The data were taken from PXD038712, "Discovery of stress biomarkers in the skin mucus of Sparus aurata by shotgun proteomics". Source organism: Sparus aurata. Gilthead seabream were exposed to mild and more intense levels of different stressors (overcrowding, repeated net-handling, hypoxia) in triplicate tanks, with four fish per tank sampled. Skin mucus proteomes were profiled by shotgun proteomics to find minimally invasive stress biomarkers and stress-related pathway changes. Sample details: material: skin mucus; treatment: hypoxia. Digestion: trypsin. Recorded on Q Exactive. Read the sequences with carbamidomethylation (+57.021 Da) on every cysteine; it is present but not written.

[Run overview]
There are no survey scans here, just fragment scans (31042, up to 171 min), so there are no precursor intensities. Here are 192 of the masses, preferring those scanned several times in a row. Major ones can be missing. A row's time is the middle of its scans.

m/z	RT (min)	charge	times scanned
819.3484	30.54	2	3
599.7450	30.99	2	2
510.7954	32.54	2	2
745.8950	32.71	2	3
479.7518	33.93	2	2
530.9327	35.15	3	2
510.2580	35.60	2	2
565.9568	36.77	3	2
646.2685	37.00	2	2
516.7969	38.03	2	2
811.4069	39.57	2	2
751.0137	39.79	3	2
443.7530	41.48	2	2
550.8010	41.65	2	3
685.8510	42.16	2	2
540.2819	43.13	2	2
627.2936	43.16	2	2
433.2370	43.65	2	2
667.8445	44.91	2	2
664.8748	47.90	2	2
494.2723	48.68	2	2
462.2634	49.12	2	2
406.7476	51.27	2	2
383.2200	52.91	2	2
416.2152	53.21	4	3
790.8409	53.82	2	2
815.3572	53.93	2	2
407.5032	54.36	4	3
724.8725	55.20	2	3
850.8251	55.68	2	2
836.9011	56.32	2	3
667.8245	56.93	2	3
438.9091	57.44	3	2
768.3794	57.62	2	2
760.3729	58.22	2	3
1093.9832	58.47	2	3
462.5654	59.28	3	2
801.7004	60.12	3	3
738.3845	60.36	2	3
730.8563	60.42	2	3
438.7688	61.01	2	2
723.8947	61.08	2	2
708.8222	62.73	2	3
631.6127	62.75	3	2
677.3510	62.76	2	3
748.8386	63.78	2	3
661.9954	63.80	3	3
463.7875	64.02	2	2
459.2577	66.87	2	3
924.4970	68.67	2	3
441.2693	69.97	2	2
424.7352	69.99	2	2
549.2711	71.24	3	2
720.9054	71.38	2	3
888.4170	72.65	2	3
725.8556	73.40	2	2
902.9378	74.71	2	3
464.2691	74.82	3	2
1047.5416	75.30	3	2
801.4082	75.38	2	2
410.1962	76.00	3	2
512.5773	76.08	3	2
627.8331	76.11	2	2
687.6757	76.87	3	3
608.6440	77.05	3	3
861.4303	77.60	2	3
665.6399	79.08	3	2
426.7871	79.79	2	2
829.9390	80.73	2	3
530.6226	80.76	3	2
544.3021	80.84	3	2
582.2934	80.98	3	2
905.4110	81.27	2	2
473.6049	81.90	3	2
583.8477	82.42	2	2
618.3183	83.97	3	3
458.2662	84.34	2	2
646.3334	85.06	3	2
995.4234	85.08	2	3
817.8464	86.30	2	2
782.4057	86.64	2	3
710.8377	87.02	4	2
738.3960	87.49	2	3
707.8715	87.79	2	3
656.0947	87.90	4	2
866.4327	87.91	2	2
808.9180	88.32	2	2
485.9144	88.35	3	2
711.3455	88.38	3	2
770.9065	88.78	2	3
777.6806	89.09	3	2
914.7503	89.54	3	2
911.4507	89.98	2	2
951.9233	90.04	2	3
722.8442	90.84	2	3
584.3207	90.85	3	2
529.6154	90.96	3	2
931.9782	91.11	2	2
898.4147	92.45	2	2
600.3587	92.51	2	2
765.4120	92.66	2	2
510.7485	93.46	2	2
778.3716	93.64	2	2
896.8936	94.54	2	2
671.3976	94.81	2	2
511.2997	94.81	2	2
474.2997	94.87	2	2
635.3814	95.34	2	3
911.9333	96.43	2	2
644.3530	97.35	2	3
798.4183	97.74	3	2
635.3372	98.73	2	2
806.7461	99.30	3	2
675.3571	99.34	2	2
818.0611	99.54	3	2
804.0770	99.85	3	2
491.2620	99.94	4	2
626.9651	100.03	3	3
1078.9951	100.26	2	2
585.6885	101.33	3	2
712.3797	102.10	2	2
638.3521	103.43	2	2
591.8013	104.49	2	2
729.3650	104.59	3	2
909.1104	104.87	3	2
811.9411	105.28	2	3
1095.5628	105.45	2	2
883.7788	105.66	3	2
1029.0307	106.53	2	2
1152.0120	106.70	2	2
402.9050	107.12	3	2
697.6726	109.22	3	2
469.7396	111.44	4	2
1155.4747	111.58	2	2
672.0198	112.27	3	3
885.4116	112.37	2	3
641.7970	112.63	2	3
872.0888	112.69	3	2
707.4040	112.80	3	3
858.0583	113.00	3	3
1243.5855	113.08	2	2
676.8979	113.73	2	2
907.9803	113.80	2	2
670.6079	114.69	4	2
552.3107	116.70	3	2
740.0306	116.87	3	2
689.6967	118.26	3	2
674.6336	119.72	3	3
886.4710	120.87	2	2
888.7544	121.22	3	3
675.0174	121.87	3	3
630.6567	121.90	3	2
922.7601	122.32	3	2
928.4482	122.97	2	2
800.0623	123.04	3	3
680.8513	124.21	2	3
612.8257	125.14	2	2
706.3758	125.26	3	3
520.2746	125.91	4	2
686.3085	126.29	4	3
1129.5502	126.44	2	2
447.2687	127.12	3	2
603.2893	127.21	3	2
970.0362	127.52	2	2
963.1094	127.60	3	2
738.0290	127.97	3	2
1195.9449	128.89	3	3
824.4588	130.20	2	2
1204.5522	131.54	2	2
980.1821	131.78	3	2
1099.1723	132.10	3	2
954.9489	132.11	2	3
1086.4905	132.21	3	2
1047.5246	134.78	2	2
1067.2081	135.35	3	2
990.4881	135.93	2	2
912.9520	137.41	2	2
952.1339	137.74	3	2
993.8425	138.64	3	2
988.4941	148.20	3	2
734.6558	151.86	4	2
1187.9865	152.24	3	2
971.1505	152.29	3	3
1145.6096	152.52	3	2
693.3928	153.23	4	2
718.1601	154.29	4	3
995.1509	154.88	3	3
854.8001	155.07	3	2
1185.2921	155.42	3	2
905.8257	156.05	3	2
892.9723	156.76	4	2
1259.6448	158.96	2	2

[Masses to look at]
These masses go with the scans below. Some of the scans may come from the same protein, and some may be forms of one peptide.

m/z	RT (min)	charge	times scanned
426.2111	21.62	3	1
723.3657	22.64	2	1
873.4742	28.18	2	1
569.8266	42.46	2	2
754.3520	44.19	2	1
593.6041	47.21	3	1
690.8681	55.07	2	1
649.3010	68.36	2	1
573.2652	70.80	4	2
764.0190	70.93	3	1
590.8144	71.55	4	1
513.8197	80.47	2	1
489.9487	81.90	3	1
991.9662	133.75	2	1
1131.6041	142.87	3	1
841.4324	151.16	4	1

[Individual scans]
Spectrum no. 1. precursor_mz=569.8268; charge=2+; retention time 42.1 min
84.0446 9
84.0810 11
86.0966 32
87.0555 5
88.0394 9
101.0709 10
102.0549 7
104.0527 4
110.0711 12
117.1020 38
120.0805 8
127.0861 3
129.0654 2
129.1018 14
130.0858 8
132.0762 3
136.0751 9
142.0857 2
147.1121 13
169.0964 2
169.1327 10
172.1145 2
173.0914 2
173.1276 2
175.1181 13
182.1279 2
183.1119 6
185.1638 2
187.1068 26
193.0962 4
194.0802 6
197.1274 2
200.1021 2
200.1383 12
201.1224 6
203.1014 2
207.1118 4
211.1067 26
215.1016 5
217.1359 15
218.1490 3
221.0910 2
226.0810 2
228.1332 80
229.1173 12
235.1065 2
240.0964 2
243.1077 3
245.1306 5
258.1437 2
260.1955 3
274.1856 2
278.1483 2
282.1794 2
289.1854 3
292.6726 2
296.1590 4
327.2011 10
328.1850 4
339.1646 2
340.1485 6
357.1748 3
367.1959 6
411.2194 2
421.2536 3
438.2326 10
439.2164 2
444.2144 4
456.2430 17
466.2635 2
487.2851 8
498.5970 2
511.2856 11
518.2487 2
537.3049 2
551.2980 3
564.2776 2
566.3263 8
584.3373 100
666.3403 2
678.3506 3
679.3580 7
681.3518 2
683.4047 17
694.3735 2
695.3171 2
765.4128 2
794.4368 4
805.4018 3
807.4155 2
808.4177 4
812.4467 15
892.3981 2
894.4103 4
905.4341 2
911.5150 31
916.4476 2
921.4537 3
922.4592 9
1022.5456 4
Interpretation: VQVEVPPTAAK
Confidence: 0.99
Source protein: Calpastatin (cast, A0A671UB59)
Labelled peaks:
147.11 y_1
218.15 y_2
289.19 y_3
487.29 y_5
584.34 y_6
292.67 y_6(2+)
683.40 y_7
812.45 y_8
911.52 y_9
228.13 b_2
327.20 b_3
456.24 b_4
129.10 y_1-H2O
130.09 y_1-NH3
201.12 y_2-NH3
566.33 y_6-H2O
794.44 y_8-H2O
1022.55 y_10-NH3
511.29 y_10-H2O(2+)
211.11 b_2-NH3
438.23 b_4-H2O
439.22 b_4-NH3
537.30 b_5-H2O
200.14 a_2
169.13 int. VP-CO
173.09 int. TA
197.13 int. VP
229.12 int. VE
278.15 int. PPT-H2O
296.16 int. PPT
328.19 int. VEV
339.16 int. QVE-H2O
357.17 int. QVE
367.20 int. PPTA
84.04 imm(E-H2O)
84.08 imm(K-NH3)
101.07 imm(Q)
102.05 imm(E)

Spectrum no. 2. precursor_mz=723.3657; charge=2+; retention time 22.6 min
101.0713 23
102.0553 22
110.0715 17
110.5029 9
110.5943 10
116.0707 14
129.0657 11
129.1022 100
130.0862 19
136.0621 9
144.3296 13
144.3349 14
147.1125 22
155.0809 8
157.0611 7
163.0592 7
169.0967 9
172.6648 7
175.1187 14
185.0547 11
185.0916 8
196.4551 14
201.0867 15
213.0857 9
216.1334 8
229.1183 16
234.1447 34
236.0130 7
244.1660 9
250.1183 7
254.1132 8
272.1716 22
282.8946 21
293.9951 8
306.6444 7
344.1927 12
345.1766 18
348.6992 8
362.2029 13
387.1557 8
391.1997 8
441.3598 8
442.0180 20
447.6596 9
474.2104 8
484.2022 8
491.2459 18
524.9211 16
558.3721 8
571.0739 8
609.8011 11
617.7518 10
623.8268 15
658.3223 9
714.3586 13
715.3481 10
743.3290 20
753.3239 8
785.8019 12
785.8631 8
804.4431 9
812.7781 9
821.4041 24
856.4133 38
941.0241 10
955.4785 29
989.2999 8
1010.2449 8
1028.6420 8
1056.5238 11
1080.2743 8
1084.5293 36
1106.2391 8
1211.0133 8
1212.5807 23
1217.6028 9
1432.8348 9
Interpretation: AEAARDEIVEQSK
Confidence: 0.99
Source protein: Dehydrogenase/reductase (SDR family) member 12 (LOC115591076, A0A671XD08)
Labelled peaks:
147.11 y_1
234.14 y_2
362.20 y_3
491.25 y_4
201.09 b_2
743.33 b_7
856.41 b_8
955.48 b_9
1084.53 b_10
1212.58 b_11
129.10 y_1-H2O
130.09 y_1-NH3
216.13 y_2-H2O
344.19 y_3-H2O
345.18 y_3-NH3
254.11 b_3-H2O
1056.52 a_10
714.36 precursor-H2O(2+)
101.07 imm(Q)
102.06 imm(E)

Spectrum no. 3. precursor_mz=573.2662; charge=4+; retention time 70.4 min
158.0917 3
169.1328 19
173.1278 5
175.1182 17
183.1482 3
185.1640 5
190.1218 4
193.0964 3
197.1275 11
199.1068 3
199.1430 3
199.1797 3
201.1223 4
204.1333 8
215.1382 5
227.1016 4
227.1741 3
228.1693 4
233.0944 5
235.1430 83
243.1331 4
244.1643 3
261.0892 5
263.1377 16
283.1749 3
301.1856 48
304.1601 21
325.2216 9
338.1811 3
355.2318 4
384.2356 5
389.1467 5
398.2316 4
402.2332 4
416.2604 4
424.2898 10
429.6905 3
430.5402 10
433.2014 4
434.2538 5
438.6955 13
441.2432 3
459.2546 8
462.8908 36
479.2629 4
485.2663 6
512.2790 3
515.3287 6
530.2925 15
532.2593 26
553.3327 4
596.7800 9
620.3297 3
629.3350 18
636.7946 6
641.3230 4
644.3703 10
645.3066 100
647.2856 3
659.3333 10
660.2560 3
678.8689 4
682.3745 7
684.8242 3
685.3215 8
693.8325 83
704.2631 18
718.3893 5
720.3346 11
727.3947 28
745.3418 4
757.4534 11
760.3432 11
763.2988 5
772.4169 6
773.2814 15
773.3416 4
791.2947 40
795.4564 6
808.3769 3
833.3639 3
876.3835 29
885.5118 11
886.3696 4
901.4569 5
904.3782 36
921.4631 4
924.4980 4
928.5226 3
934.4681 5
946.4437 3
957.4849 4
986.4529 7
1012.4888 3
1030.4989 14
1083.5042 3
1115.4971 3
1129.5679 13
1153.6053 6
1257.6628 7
Interpretation: MGERDDSLPPEFRPTEEER
Confidence: 0.99
Source protein: Calpastatin (cast, A0A671UB59)
Labelled peaks:
175.12 y_1
304.16 y_2
433.20 y_3
760.34 y_6
532.26 y_8(2+)
596.78 y_9(2+)
645.31 y_10(2+)
430.54 y_10(3+)
693.83 y_11(2+)
462.89 y_11(3+)
720.33 y_18(3+)
704.26 b_6
791.29 b_7
904.38 b_8
158.09 y_1-NH3
636.79 y_10-NH3(2+)
684.82 y_11-H2O(2+)
685.32 y_11-NH3(2+)
773.28 b_7-H2O
886.37 b_8-H2O
763.30 a_7
876.38 a_8
173.13 int. SL-CO
199.11 int. PT
201.12 int. SL
227.10 int. PE
Likely also present: YVPVKVEELEAGTPGK/3 at m/z 572.65, with y_2 204.13, b_2 263.14, y_3 301.19, y_4 402.23, b_4 459.25, y_6 530.29, y_7 659.33, y_8 772.42, y_9 901.46, y_10 1030.50, y_11 1129.57, b_11 1257.66

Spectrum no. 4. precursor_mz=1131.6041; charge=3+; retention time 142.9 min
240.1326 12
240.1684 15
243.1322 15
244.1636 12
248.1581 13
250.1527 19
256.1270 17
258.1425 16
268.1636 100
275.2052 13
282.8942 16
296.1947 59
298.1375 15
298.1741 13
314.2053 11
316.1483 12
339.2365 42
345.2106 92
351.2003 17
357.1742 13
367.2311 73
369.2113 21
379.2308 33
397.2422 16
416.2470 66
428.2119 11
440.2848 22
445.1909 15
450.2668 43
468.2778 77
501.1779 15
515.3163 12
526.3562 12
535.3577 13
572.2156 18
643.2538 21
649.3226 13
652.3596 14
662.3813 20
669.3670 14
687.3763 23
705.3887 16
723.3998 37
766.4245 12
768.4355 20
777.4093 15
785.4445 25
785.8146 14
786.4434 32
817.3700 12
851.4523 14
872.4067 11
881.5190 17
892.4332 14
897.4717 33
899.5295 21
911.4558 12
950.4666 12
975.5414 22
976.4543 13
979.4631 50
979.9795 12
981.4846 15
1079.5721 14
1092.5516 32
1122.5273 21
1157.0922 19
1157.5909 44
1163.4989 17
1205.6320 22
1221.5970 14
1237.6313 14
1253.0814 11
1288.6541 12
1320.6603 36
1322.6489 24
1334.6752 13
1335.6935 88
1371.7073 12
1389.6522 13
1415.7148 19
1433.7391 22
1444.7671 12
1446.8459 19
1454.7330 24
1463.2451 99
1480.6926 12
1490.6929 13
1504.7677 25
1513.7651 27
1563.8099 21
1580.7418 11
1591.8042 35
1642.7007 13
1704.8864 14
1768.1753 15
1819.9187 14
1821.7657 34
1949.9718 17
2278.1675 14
Interpretation: unassigned

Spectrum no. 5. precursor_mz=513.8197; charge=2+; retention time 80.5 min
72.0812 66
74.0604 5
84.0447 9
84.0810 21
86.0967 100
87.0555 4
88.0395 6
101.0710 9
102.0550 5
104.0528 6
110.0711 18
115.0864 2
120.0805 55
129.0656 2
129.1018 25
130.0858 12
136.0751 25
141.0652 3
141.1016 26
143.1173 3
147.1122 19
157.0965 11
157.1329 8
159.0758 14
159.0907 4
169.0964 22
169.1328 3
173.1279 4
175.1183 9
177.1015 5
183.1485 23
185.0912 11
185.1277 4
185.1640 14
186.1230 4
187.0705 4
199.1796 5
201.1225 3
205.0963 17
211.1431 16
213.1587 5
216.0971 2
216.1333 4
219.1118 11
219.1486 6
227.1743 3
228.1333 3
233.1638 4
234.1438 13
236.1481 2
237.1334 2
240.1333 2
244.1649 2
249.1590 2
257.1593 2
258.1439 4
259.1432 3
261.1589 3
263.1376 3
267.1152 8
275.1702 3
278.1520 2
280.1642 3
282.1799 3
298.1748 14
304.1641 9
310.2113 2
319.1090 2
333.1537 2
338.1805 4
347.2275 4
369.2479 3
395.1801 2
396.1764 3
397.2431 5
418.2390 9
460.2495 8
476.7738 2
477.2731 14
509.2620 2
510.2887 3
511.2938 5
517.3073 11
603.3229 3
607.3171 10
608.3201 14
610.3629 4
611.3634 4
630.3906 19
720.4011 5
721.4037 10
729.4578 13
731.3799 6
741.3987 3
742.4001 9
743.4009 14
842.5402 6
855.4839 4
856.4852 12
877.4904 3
Interpretation: SPLVLVGVSR
Confidence: 0.99
Source protein: Vacuolar fusion protein MON1 homolog (MON1A, A0A671WR09)
Labelled peaks:
175.12 y_1
418.24 y_4
517.31 y_5
630.39 y_6
729.46 y_7
842.54 y_8
185.09 b_2
298.17 b_3
397.24 b_4
280.16 b_3-H2O
157.10 a_2
369.25 a_4
310.21 int. PLV
72.08 imm(V)
86.10 imm(L/I)

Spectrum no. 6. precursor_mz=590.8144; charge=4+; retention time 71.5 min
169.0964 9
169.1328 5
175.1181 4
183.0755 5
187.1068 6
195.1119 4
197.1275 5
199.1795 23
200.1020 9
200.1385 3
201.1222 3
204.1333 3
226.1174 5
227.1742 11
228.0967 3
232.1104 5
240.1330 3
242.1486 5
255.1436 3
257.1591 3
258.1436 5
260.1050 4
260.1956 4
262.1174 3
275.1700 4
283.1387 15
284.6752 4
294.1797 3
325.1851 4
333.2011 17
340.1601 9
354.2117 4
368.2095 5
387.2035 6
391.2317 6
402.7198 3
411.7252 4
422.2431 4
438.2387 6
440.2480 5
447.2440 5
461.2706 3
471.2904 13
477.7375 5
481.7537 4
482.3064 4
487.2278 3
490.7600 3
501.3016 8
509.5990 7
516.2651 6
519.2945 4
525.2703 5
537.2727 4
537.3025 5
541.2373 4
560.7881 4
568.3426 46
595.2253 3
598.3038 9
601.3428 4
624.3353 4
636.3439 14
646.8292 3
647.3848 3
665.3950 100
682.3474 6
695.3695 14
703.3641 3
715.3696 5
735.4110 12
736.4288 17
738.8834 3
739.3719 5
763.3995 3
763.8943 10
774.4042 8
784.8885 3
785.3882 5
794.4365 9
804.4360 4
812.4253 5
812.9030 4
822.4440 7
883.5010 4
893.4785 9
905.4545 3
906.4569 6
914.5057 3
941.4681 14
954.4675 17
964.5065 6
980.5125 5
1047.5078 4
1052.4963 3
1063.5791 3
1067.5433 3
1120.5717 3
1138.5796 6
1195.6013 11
Interpretation: KGHVDVVSASSAGPANFAPPPVQK
Confidence: 0.99
Source protein: Calpastatin (cast, A0A671UB59)
Labelled peaks:
275.17 y_2
471.29 y_4
568.34 y_5
284.68 y_5(2+)
665.40 y_6
333.20 y_6(2+)
736.43 y_7
883.50 y_8
537.27 b_5
636.34 b_6
735.41 b_7
368.21 b_7(2+)
822.44 b_8
411.73 b_8(2+)
893.48 b_9
447.24 b_9(2+)
980.51 b_10
490.76 b_10(2+)
1067.54 b_11
1138.58 b_12
1195.60 b_13
598.30 b_13(2+)
646.83 b_14(2+)
682.35 b_15(2+)
739.37 b_16(2+)
812.90 b_17(2+)
257.16 y_2-H2O
258.14 y_2-NH3
169.10 b_2-NH3
804.44 b_8-H2O
402.72 b_8-H2O(2+)
438.24 b_9-H2O(2+)
481.75 b_10-H2O(2+)
525.27 b_11-H2O(2+)
1120.57 b_12-H2O
560.79 b_12-H2O(2+)
169.13 int. PV-CO
187.11 int. VS
195.11 int. PP
197.13 int. PV
226.12 int. AGP
262.12 int. NF
283.14 int. PAN
294.18 int. PPV
325.19 int. PVQ
340.16 int. GPAN
391.23 int. PPPV

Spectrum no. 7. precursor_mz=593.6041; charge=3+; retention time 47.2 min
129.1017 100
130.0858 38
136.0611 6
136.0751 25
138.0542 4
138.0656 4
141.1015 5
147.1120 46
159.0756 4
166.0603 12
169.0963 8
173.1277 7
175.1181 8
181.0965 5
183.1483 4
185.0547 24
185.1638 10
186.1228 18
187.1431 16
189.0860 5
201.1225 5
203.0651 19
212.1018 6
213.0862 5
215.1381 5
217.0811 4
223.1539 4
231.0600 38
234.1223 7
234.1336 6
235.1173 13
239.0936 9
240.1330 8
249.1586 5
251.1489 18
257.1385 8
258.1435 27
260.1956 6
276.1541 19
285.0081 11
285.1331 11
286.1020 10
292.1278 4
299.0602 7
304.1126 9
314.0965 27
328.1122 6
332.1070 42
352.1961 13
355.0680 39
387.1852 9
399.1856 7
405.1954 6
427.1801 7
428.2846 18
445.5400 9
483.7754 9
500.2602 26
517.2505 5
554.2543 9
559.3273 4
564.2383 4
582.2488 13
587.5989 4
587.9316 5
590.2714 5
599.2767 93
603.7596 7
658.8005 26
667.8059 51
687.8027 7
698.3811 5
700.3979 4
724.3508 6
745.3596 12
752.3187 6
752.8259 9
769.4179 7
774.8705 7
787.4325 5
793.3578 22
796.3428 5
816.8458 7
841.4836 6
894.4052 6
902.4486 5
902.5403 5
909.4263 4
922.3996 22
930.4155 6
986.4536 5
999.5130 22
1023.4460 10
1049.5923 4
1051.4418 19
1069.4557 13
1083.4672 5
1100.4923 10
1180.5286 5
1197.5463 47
Interpretation: DDTIHPNYRFDEEK
Confidence: 0.99
Source protein: Calpastatin (cast, A0A671UB59)
Labelled peaks:
147.11 y_1
276.15 y_2
405.20 y_3
986.45 y_7
1100.49 y_8
1197.55 y_9
599.28 y_9(2+)
667.81 y_10(2+)
724.35 y_11(2+)
774.87 y_12(2+)
231.06 b_2
332.11 b_3
582.25 b_5
687.80 b_11(2+)
752.32 b_12(2+)
816.85 b_13(2+)
129.10 y_1-H2O
130.09 y_1-NH3
258.14 y_2-H2O
387.19 y_3-H2O
1083.47 y_8-NH3
1180.53 y_9-NH3
590.27 y_9-H2O(2+)
658.80 y_10-H2O(2+)
314.10 b_3-H2O
427.18 b_4-H2O
564.24 b_5-H2O
203.07 a_2
304.11 a_3
554.25 a_5
587.60 precursor-H2O(3+)
587.93 precursor-NH3(3+)
187.14 int. TI-CO
189.09 int. DT-CO
212.10 int. PN
215.14 int. TI
217.08 int. DT
223.15 int. IH-CO
235.12 int. HP
251.15 int. IH
352.20 int. TIH
793.36 int. PNYRFD
136.08 imm(Y)
752.83 b_12(2+) 13C

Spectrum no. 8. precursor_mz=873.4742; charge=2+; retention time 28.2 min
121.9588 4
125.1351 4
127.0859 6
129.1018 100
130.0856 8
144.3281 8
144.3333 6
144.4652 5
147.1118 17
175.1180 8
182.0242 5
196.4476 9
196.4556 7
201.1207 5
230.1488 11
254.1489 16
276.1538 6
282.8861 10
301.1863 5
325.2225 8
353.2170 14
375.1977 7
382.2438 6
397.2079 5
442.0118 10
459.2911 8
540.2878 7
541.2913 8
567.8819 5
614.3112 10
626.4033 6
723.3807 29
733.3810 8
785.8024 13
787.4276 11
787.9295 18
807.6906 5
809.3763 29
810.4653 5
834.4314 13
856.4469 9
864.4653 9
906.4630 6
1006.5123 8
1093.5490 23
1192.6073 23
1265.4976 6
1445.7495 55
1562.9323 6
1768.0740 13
Interpretation: ATKPGVVSTATGGATGSGVK
Confidence: 0.90
Source protein: Calpastatin (cast, A0A671UB59)
Labelled peaks:
147.11 y_1
733.38 y_9
834.43 y_10
1006.51 y_12
1093.55 y_13
1192.61 y_14
1445.75 y_17
723.38 y_17(2+)
787.43 y_18(2+)
301.19 b_3
129.10 y_1-H2O
130.09 y_1-NH3
864.47 precursor-H2O(2+)
254.15 int. PGV
353.22 int. PGVV
382.24 int. KPGV
787.93 y_18(2+) 13C

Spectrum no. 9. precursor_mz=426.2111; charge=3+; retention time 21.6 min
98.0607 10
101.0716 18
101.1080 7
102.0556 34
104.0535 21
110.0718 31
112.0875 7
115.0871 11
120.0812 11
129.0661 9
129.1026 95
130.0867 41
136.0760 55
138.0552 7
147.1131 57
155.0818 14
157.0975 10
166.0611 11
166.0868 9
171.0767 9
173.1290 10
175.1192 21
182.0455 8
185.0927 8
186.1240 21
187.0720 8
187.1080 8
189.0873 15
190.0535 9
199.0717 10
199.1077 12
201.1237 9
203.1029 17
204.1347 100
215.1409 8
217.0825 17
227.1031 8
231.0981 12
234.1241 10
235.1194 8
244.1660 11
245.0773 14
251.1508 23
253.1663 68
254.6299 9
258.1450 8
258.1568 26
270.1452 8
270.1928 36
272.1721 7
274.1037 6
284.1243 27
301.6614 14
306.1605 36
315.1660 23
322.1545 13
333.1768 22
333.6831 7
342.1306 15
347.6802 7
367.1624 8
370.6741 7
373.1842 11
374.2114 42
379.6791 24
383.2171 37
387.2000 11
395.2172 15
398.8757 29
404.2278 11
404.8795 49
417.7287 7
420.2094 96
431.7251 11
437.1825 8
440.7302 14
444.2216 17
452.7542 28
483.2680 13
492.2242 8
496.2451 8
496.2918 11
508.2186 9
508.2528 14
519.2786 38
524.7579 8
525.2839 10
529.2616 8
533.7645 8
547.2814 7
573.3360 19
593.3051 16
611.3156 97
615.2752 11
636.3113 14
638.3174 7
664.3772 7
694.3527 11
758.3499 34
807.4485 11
Interpretation: LRPEDM[Oxidation]VSEGK
Confidence: 0.99
Source protein: Calpastatin (cast, A0A671UB59)
Labelled peaks:
147.11 y_1
204.13 y_2
333.18 y_3
420.21 y_4
519.28 y_5
270.19 b_2
496.29 b_4
611.32 b_5
306.16 b_5(2+)
758.35 b_6
379.68 b_6(2+)
129.10 y_1-H2O
130.09 y_1-NH3
186.12 y_2-H2O
187.11 y_2-NH3
315.17 y_3-H2O
253.17 b_2-NH3
175.12 b_3-H2O(2+)
593.31 b_5-H2O
694.35 b_6-CH4SO
370.67 b_6-H2O(2+)
404.88 precursor-CH4SO(3+)
274.10 int. SEG
342.13 int. PED
101.11 imm(K)
102.06 imm(E)
104.05 imm(M)
112.09 imm(R-NH3)

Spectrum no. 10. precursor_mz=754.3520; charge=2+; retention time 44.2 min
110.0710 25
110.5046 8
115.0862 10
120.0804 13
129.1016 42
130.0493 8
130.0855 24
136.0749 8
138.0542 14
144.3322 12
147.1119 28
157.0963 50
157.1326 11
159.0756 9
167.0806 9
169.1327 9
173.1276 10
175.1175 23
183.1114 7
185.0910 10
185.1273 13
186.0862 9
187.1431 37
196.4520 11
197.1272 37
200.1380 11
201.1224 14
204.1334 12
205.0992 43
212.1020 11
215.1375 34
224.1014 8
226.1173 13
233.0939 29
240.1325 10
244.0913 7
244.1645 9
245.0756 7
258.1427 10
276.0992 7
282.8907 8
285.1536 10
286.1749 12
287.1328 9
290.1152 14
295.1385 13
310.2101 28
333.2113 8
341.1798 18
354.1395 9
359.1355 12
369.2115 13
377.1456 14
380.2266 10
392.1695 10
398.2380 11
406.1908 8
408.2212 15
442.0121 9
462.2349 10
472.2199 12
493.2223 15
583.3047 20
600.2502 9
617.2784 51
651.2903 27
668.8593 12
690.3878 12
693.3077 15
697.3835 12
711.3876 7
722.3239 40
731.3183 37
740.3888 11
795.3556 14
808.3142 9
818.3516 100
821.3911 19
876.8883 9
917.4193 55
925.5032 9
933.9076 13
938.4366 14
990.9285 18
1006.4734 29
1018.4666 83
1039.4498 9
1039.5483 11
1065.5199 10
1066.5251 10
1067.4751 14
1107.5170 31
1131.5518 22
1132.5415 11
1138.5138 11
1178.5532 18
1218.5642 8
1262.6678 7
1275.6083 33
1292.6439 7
Interpretation: TMGSLTVSNPQGCR
Confidence: 0.99
Source protein: Interferon regulatory factor 5 (IRF5, A0A671UDC3)
Labelled peaks:
175.12 y_1
392.17 y_3
617.28 y_5
731.32 y_6
818.35 y_7
917.42 y_8
1018.47 y_9
1131.55 y_10
1275.61 y_12
233.09 b_2
290.12 b_3
377.15 b_4
600.25 y_5-NH3
359.14 b_4-H2O
472.22 b_5-H2O
205.10 a_2
240.13 int. GSL-H2O
258.14 int. GSL
276.10 int. MGS

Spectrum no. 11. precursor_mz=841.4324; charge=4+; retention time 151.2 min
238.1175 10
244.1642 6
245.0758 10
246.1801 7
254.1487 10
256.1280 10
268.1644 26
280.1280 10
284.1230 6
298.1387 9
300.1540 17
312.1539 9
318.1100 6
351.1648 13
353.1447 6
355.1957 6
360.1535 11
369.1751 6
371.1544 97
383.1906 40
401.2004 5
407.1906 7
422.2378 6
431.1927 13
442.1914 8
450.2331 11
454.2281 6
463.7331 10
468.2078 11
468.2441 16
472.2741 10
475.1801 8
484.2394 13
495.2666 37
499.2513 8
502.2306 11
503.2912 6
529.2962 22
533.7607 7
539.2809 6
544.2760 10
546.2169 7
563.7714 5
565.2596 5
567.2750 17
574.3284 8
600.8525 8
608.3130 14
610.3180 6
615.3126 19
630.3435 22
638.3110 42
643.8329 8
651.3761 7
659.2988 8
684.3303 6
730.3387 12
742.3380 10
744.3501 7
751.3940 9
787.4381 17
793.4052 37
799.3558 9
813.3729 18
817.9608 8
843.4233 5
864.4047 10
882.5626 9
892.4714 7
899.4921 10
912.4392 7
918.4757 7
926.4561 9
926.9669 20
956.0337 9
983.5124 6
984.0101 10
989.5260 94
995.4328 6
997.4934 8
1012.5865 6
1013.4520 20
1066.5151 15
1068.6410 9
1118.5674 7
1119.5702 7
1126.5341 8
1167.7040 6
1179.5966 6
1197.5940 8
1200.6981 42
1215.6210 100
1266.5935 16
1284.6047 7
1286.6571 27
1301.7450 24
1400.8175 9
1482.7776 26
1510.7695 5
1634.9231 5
Interpretation: EAPAVDPFDALASILPSADPVAPEPVYTGPEVK
Confidence: 0.99
Source protein: Calpastatin (cast, A0A671UB59)
Labelled peaks:
246.18 y_2
472.27 y_4
529.30 y_5
630.34 y_6
793.41 y_7
892.47 y_8
989.53 y_9
495.27 y_9(2+)
1118.57 y_10
1215.62 y_11
608.31 y_11(2+)
1286.66 y_12
643.83 y_12(2+)
1482.78 y_14
926.97 y_18(2+)
983.51 y_19(2+)
298.14 b_3
369.18 b_4
468.24 b_5
1013.45 b_10
1126.53 b_11
1284.60 b_13
1510.77 b_15
280.13 b_3-H2O
351.16 b_4-H2O
450.23 b_5-H2O
565.26 b_6-H2O
1266.59 b_13-H2O
238.12 int. PSA-H2O
256.13 int. PSA
268.16 int. PAV
284.12 int. ADP
300.15 int. DAL
312.15 int. VDP
360.15 int. DPF
371.15 int. PSAD
383.19 int. PAVD
431.19 int. PFDA
468.21 int. PSADP
475.18 int. DPFD
544.28 int. PFDAL
567.28 int. PSADPV
615.31 int. PFDALA
984.01 y_19(2+) 13C
1119.57 y_10 13C
Likely also present: DELGASAILTISLDNSMGGVATQVR/3 at m/z 840.10, with b_2 245.08, y_4 503.29, y_5 574.33, y_8 787.44, y_9 918.48

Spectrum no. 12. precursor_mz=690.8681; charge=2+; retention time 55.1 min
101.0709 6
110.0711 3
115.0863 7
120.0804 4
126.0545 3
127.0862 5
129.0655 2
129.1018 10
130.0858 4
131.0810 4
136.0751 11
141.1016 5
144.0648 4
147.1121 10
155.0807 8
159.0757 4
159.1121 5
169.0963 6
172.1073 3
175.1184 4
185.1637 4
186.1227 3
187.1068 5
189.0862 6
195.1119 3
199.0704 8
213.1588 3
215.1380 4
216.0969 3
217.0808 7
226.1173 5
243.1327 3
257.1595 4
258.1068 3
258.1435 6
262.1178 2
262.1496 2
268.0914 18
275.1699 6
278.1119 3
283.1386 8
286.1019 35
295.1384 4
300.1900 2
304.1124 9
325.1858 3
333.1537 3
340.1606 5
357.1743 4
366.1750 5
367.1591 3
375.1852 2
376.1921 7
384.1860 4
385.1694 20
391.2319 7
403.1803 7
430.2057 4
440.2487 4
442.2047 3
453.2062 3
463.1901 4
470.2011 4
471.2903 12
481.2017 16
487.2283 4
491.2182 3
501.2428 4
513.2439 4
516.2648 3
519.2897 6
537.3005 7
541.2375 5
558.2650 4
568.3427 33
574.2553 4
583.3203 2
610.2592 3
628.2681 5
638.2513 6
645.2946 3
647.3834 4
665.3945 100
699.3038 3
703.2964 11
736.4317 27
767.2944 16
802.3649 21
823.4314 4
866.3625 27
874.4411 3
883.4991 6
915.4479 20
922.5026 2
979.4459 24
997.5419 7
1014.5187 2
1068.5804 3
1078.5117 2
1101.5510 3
Compared with scan 6, the neutral mass is about 979.51 Da lighter. Shared peaks include that scan's y_2, y_4, y_5, y_6, y_7 and y_8. Shifted by that mass: that scan's b_12 to 159.08 (b_2 here), b_13 to 216.10 (b_3 here).
Interpretation: SAGPANFAPPPVQK
Confidence: 0.99
Source protein: Calpastatin (cast, A0A671UB59)
Labelled peaks:
147.11 y_1
275.17 y_2
471.29 y_4
568.34 y_5
665.39 y_6
736.43 y_7
883.50 y_8
997.54 y_9
1068.58 y_10
583.32 y_11(2+)
159.08 b_2
216.10 b_3
384.19 b_5
645.29 b_7
129.10 y_1-H2O
130.09 y_1-NH3
257.16 y_2-H2O
258.14 y_2-NH3
295.14 b_4-H2O
366.18 b_5-H2O
481.20 b_6-NH3
628.27 b_7-NH3
699.30 b_8-NH3
131.08 a_2
226.12 int. AGP
283.14 int. PAN
325.19 int. PVQ
333.15 int. ANF
340.16 int. GPAN
391.23 int. PPPV
430.21 int. PANF
501.24 int. PANFA
519.29 int. PPPVQ
101.07 imm(Q)
120.08 imm(F)

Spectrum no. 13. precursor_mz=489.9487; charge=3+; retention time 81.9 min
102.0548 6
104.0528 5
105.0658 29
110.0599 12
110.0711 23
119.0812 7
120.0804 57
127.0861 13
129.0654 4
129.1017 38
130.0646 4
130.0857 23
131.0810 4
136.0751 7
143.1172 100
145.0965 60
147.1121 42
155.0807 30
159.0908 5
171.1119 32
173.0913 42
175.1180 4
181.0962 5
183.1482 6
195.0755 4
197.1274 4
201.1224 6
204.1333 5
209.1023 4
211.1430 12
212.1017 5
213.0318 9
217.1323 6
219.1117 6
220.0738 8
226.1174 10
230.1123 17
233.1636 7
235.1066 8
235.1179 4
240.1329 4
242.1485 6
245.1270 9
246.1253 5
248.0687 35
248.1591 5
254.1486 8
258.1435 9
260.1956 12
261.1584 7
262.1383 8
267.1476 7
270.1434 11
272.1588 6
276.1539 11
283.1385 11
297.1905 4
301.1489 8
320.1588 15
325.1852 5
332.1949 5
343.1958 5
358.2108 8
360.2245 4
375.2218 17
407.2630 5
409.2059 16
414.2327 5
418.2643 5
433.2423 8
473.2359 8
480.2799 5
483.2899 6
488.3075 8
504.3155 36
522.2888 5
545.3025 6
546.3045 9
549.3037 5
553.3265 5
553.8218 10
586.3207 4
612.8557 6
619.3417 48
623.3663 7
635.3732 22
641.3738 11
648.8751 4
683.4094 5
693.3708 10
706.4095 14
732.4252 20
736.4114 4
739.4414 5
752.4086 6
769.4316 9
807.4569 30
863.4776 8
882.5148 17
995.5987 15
Interpretation: ATATQLLQHPFIK
Confidence: 0.99
Source protein: non-specific serine/threonine protein kinase (LOC115583233, A0A671UER4)
Labelled peaks:
147.11 y_1
260.20 y_2
407.26 y_3
204.13 y_3(2+)
504.32 y_4
641.37 y_5
769.43 y_6
882.51 y_7
995.60 y_8
612.86 y_10(2+)
173.09 b_2
473.24 b_5
586.32 b_6
129.10 y_1-H2O
130.09 y_1-NH3
752.41 y_6-NH3
553.82 y_9-NH3(2+)
155.08 b_2-H2O
226.12 b_3-H2O
145.10 a_2
283.14 int. ATQ-H2O
301.15 int. ATQ
325.19 int. TQL-H2O
343.20 int. TQL
358.21 int. PFI
414.23 int. ATQL
483.29 int. QLLQ
110.07 imm(H)
120.08 imm(F)

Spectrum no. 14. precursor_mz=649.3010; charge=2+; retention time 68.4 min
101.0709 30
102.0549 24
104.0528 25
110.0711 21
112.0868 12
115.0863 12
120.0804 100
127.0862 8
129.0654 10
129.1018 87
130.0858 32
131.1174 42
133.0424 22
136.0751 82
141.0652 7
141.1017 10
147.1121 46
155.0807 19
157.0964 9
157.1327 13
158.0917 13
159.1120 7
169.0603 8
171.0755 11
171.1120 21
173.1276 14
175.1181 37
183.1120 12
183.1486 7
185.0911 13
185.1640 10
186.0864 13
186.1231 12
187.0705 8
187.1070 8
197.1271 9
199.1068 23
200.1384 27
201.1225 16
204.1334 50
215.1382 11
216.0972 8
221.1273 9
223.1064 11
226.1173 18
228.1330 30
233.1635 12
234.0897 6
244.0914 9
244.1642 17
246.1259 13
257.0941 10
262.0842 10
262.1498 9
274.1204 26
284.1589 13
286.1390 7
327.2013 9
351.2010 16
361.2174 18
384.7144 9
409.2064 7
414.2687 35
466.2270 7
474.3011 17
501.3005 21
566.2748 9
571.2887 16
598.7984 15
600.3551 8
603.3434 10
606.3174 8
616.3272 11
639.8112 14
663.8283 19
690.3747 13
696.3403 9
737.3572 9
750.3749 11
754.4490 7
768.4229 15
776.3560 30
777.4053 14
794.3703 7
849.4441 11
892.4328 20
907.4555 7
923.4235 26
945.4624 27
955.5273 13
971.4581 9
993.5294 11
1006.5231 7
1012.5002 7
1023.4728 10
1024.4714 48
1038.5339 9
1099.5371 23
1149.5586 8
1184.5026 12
Interpretation: ICTFCDSPLGK
Confidence: 0.99
Source protein: Ubiquitin C-terminal hydrolase L3 (LMO7, A0A671UZP1)
Labelled peaks:
147.11 y_1
204.13 y_2
414.27 y_4
501.30 y_5
616.33 y_6
776.36 y_7
923.42 y_8
1024.47 y_9
1184.50 y_10
274.12 b_2
129.10 y_1-H2O
130.09 y_1-NH3
186.12 y_2-H2O
187.11 y_2-NH3
246.13 a_2
120.08 imm(F)
133.04 imm(C(cam))

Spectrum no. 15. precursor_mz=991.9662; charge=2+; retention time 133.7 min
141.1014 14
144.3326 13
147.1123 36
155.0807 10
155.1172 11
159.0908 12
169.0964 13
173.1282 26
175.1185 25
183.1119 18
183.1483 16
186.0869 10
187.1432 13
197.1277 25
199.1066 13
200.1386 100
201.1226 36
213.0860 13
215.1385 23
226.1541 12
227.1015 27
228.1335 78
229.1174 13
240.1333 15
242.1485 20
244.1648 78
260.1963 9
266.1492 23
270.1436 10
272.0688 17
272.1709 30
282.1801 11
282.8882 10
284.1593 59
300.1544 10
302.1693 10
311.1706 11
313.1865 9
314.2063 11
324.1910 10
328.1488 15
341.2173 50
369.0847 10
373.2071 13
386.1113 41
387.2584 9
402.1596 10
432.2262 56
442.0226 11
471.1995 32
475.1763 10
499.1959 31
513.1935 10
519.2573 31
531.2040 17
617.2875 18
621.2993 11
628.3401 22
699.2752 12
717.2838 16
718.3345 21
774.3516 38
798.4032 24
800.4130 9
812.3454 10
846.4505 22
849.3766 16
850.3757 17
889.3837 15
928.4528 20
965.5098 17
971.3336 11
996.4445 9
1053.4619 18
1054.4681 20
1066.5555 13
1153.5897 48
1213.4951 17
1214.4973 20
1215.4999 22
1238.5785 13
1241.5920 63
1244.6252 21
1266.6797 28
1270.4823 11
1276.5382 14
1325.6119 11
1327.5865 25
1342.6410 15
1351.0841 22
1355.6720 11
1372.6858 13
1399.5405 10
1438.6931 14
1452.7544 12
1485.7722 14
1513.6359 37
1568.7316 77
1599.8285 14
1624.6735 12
Interpretation: unknown
Part of the spectrum fits: NLLQGELCGFMTGSNDPK/2 at m/z 990.96, with y_1 147.11, b_2 228.13, y_2 244.16, b_3 341.22, y_6 617.29, y_7 718.33, y_8 849.38, b_8 928.45, y_9 996.44, y_10 1053.46, y_11 1213.50

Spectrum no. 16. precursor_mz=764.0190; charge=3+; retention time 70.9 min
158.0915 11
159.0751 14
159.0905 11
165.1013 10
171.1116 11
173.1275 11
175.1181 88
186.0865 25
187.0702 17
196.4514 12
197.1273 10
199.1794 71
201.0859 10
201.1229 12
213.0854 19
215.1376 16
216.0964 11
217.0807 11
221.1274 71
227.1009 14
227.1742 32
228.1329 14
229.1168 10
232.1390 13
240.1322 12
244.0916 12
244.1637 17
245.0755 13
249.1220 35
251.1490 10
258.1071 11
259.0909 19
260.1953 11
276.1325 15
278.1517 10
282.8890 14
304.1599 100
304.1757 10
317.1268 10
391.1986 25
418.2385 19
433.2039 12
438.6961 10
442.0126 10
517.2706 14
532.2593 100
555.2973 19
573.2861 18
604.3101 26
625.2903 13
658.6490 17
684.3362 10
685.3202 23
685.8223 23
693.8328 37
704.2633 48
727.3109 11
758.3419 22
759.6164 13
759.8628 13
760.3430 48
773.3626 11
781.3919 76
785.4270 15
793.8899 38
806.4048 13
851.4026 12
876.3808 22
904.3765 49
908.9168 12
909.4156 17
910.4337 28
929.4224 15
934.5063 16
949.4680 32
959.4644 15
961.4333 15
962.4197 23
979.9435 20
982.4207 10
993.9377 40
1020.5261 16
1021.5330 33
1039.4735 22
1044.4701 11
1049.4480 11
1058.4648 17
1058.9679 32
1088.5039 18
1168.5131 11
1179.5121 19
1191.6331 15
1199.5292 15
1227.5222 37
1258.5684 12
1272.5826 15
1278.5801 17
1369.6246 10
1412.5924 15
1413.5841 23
Same neutral mass as scan 3, in a different charge state. The peaks in common include that scan's b_6, b_8, y_1, y_2, y_3, y_6, y_8(2+) and y_11(2+).
Interpretation: MGERDDSLPPEFRPTEEER
Confidence: 0.99
Source protein: Calpastatin (cast, A0A671UB59)
Labelled peaks:
175.12 y_1
304.16 y_2
433.20 y_3
760.34 y_6
532.26 y_8(2+)
693.83 y_11(2+)
793.89 y_13(2+)
851.40 y_14(2+)
908.92 y_15(2+)
704.26 b_6
904.38 b_8
1227.52 b_11
929.42 b_16(2+)
993.94 b_17(2+)
1058.46 b_18(2+)
158.09 y_1-NH3
1272.58 y_10-NH3
1369.62 y_11-NH3
685.32 y_11-NH3(2+)
1049.45 b_18-H2O(2+)
876.38 a_8
1199.53 a_11
758.34 precursor-NH3(3+)
685.82 y_11-NH3(2+) 13C
909.42 y_15(2+) 13C
1058.97 b_18(2+) 13C

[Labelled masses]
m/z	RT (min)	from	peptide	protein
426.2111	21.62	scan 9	LRPEDM[Oxidation]VSEGK	cast
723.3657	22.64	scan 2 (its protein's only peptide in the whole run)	AEAARDEIVEQSK	Dehydrogenase/reductase (SDR family) member 12 (A0A671XD08) (rests on one peptide)
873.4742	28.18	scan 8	ATKPGVVSTATGGATGSGVK	cast
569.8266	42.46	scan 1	VQVEVPPTAAK	cast
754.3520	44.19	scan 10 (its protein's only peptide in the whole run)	TMGSLTVSNPQGCR	IRF5 (rests on one peptide)
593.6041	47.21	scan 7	DDTIHPNYRFDEEK	cast
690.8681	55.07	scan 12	SAGPANFAPPPVQK	cast
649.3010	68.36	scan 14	ICTFCDSPLGK	LMO7
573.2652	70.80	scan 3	MGERDDSLPPEFRPTEEER	cast
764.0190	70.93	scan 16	MGERDDSLPPEFRPTEEER	cast
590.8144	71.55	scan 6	KGHVDVVSASSAGPANFAPPPVQK	cast
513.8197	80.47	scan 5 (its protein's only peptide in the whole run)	SPLVLVGVSR	MON1A (rests on one peptide)
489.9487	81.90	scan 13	ATATQLLQHPFIK	non-specific serine/threonine protein kinase (A0A671UER4)
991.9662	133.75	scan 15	unknown	-
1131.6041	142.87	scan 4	unknown	-
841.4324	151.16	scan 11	EAPAVDPFDALASILPSADPVAPEPVYTGPEVK	cast

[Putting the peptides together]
- Scans 1, 3, 6, 7, 8, 9, 11, 12 and 16: 8 peptides of Calpastatin (cast, A0A671UB59). These scans cover residues 57-76, 203-213, 217-249, 321-344, 406-416, 429-442 and 916-934 of its 1064 residues.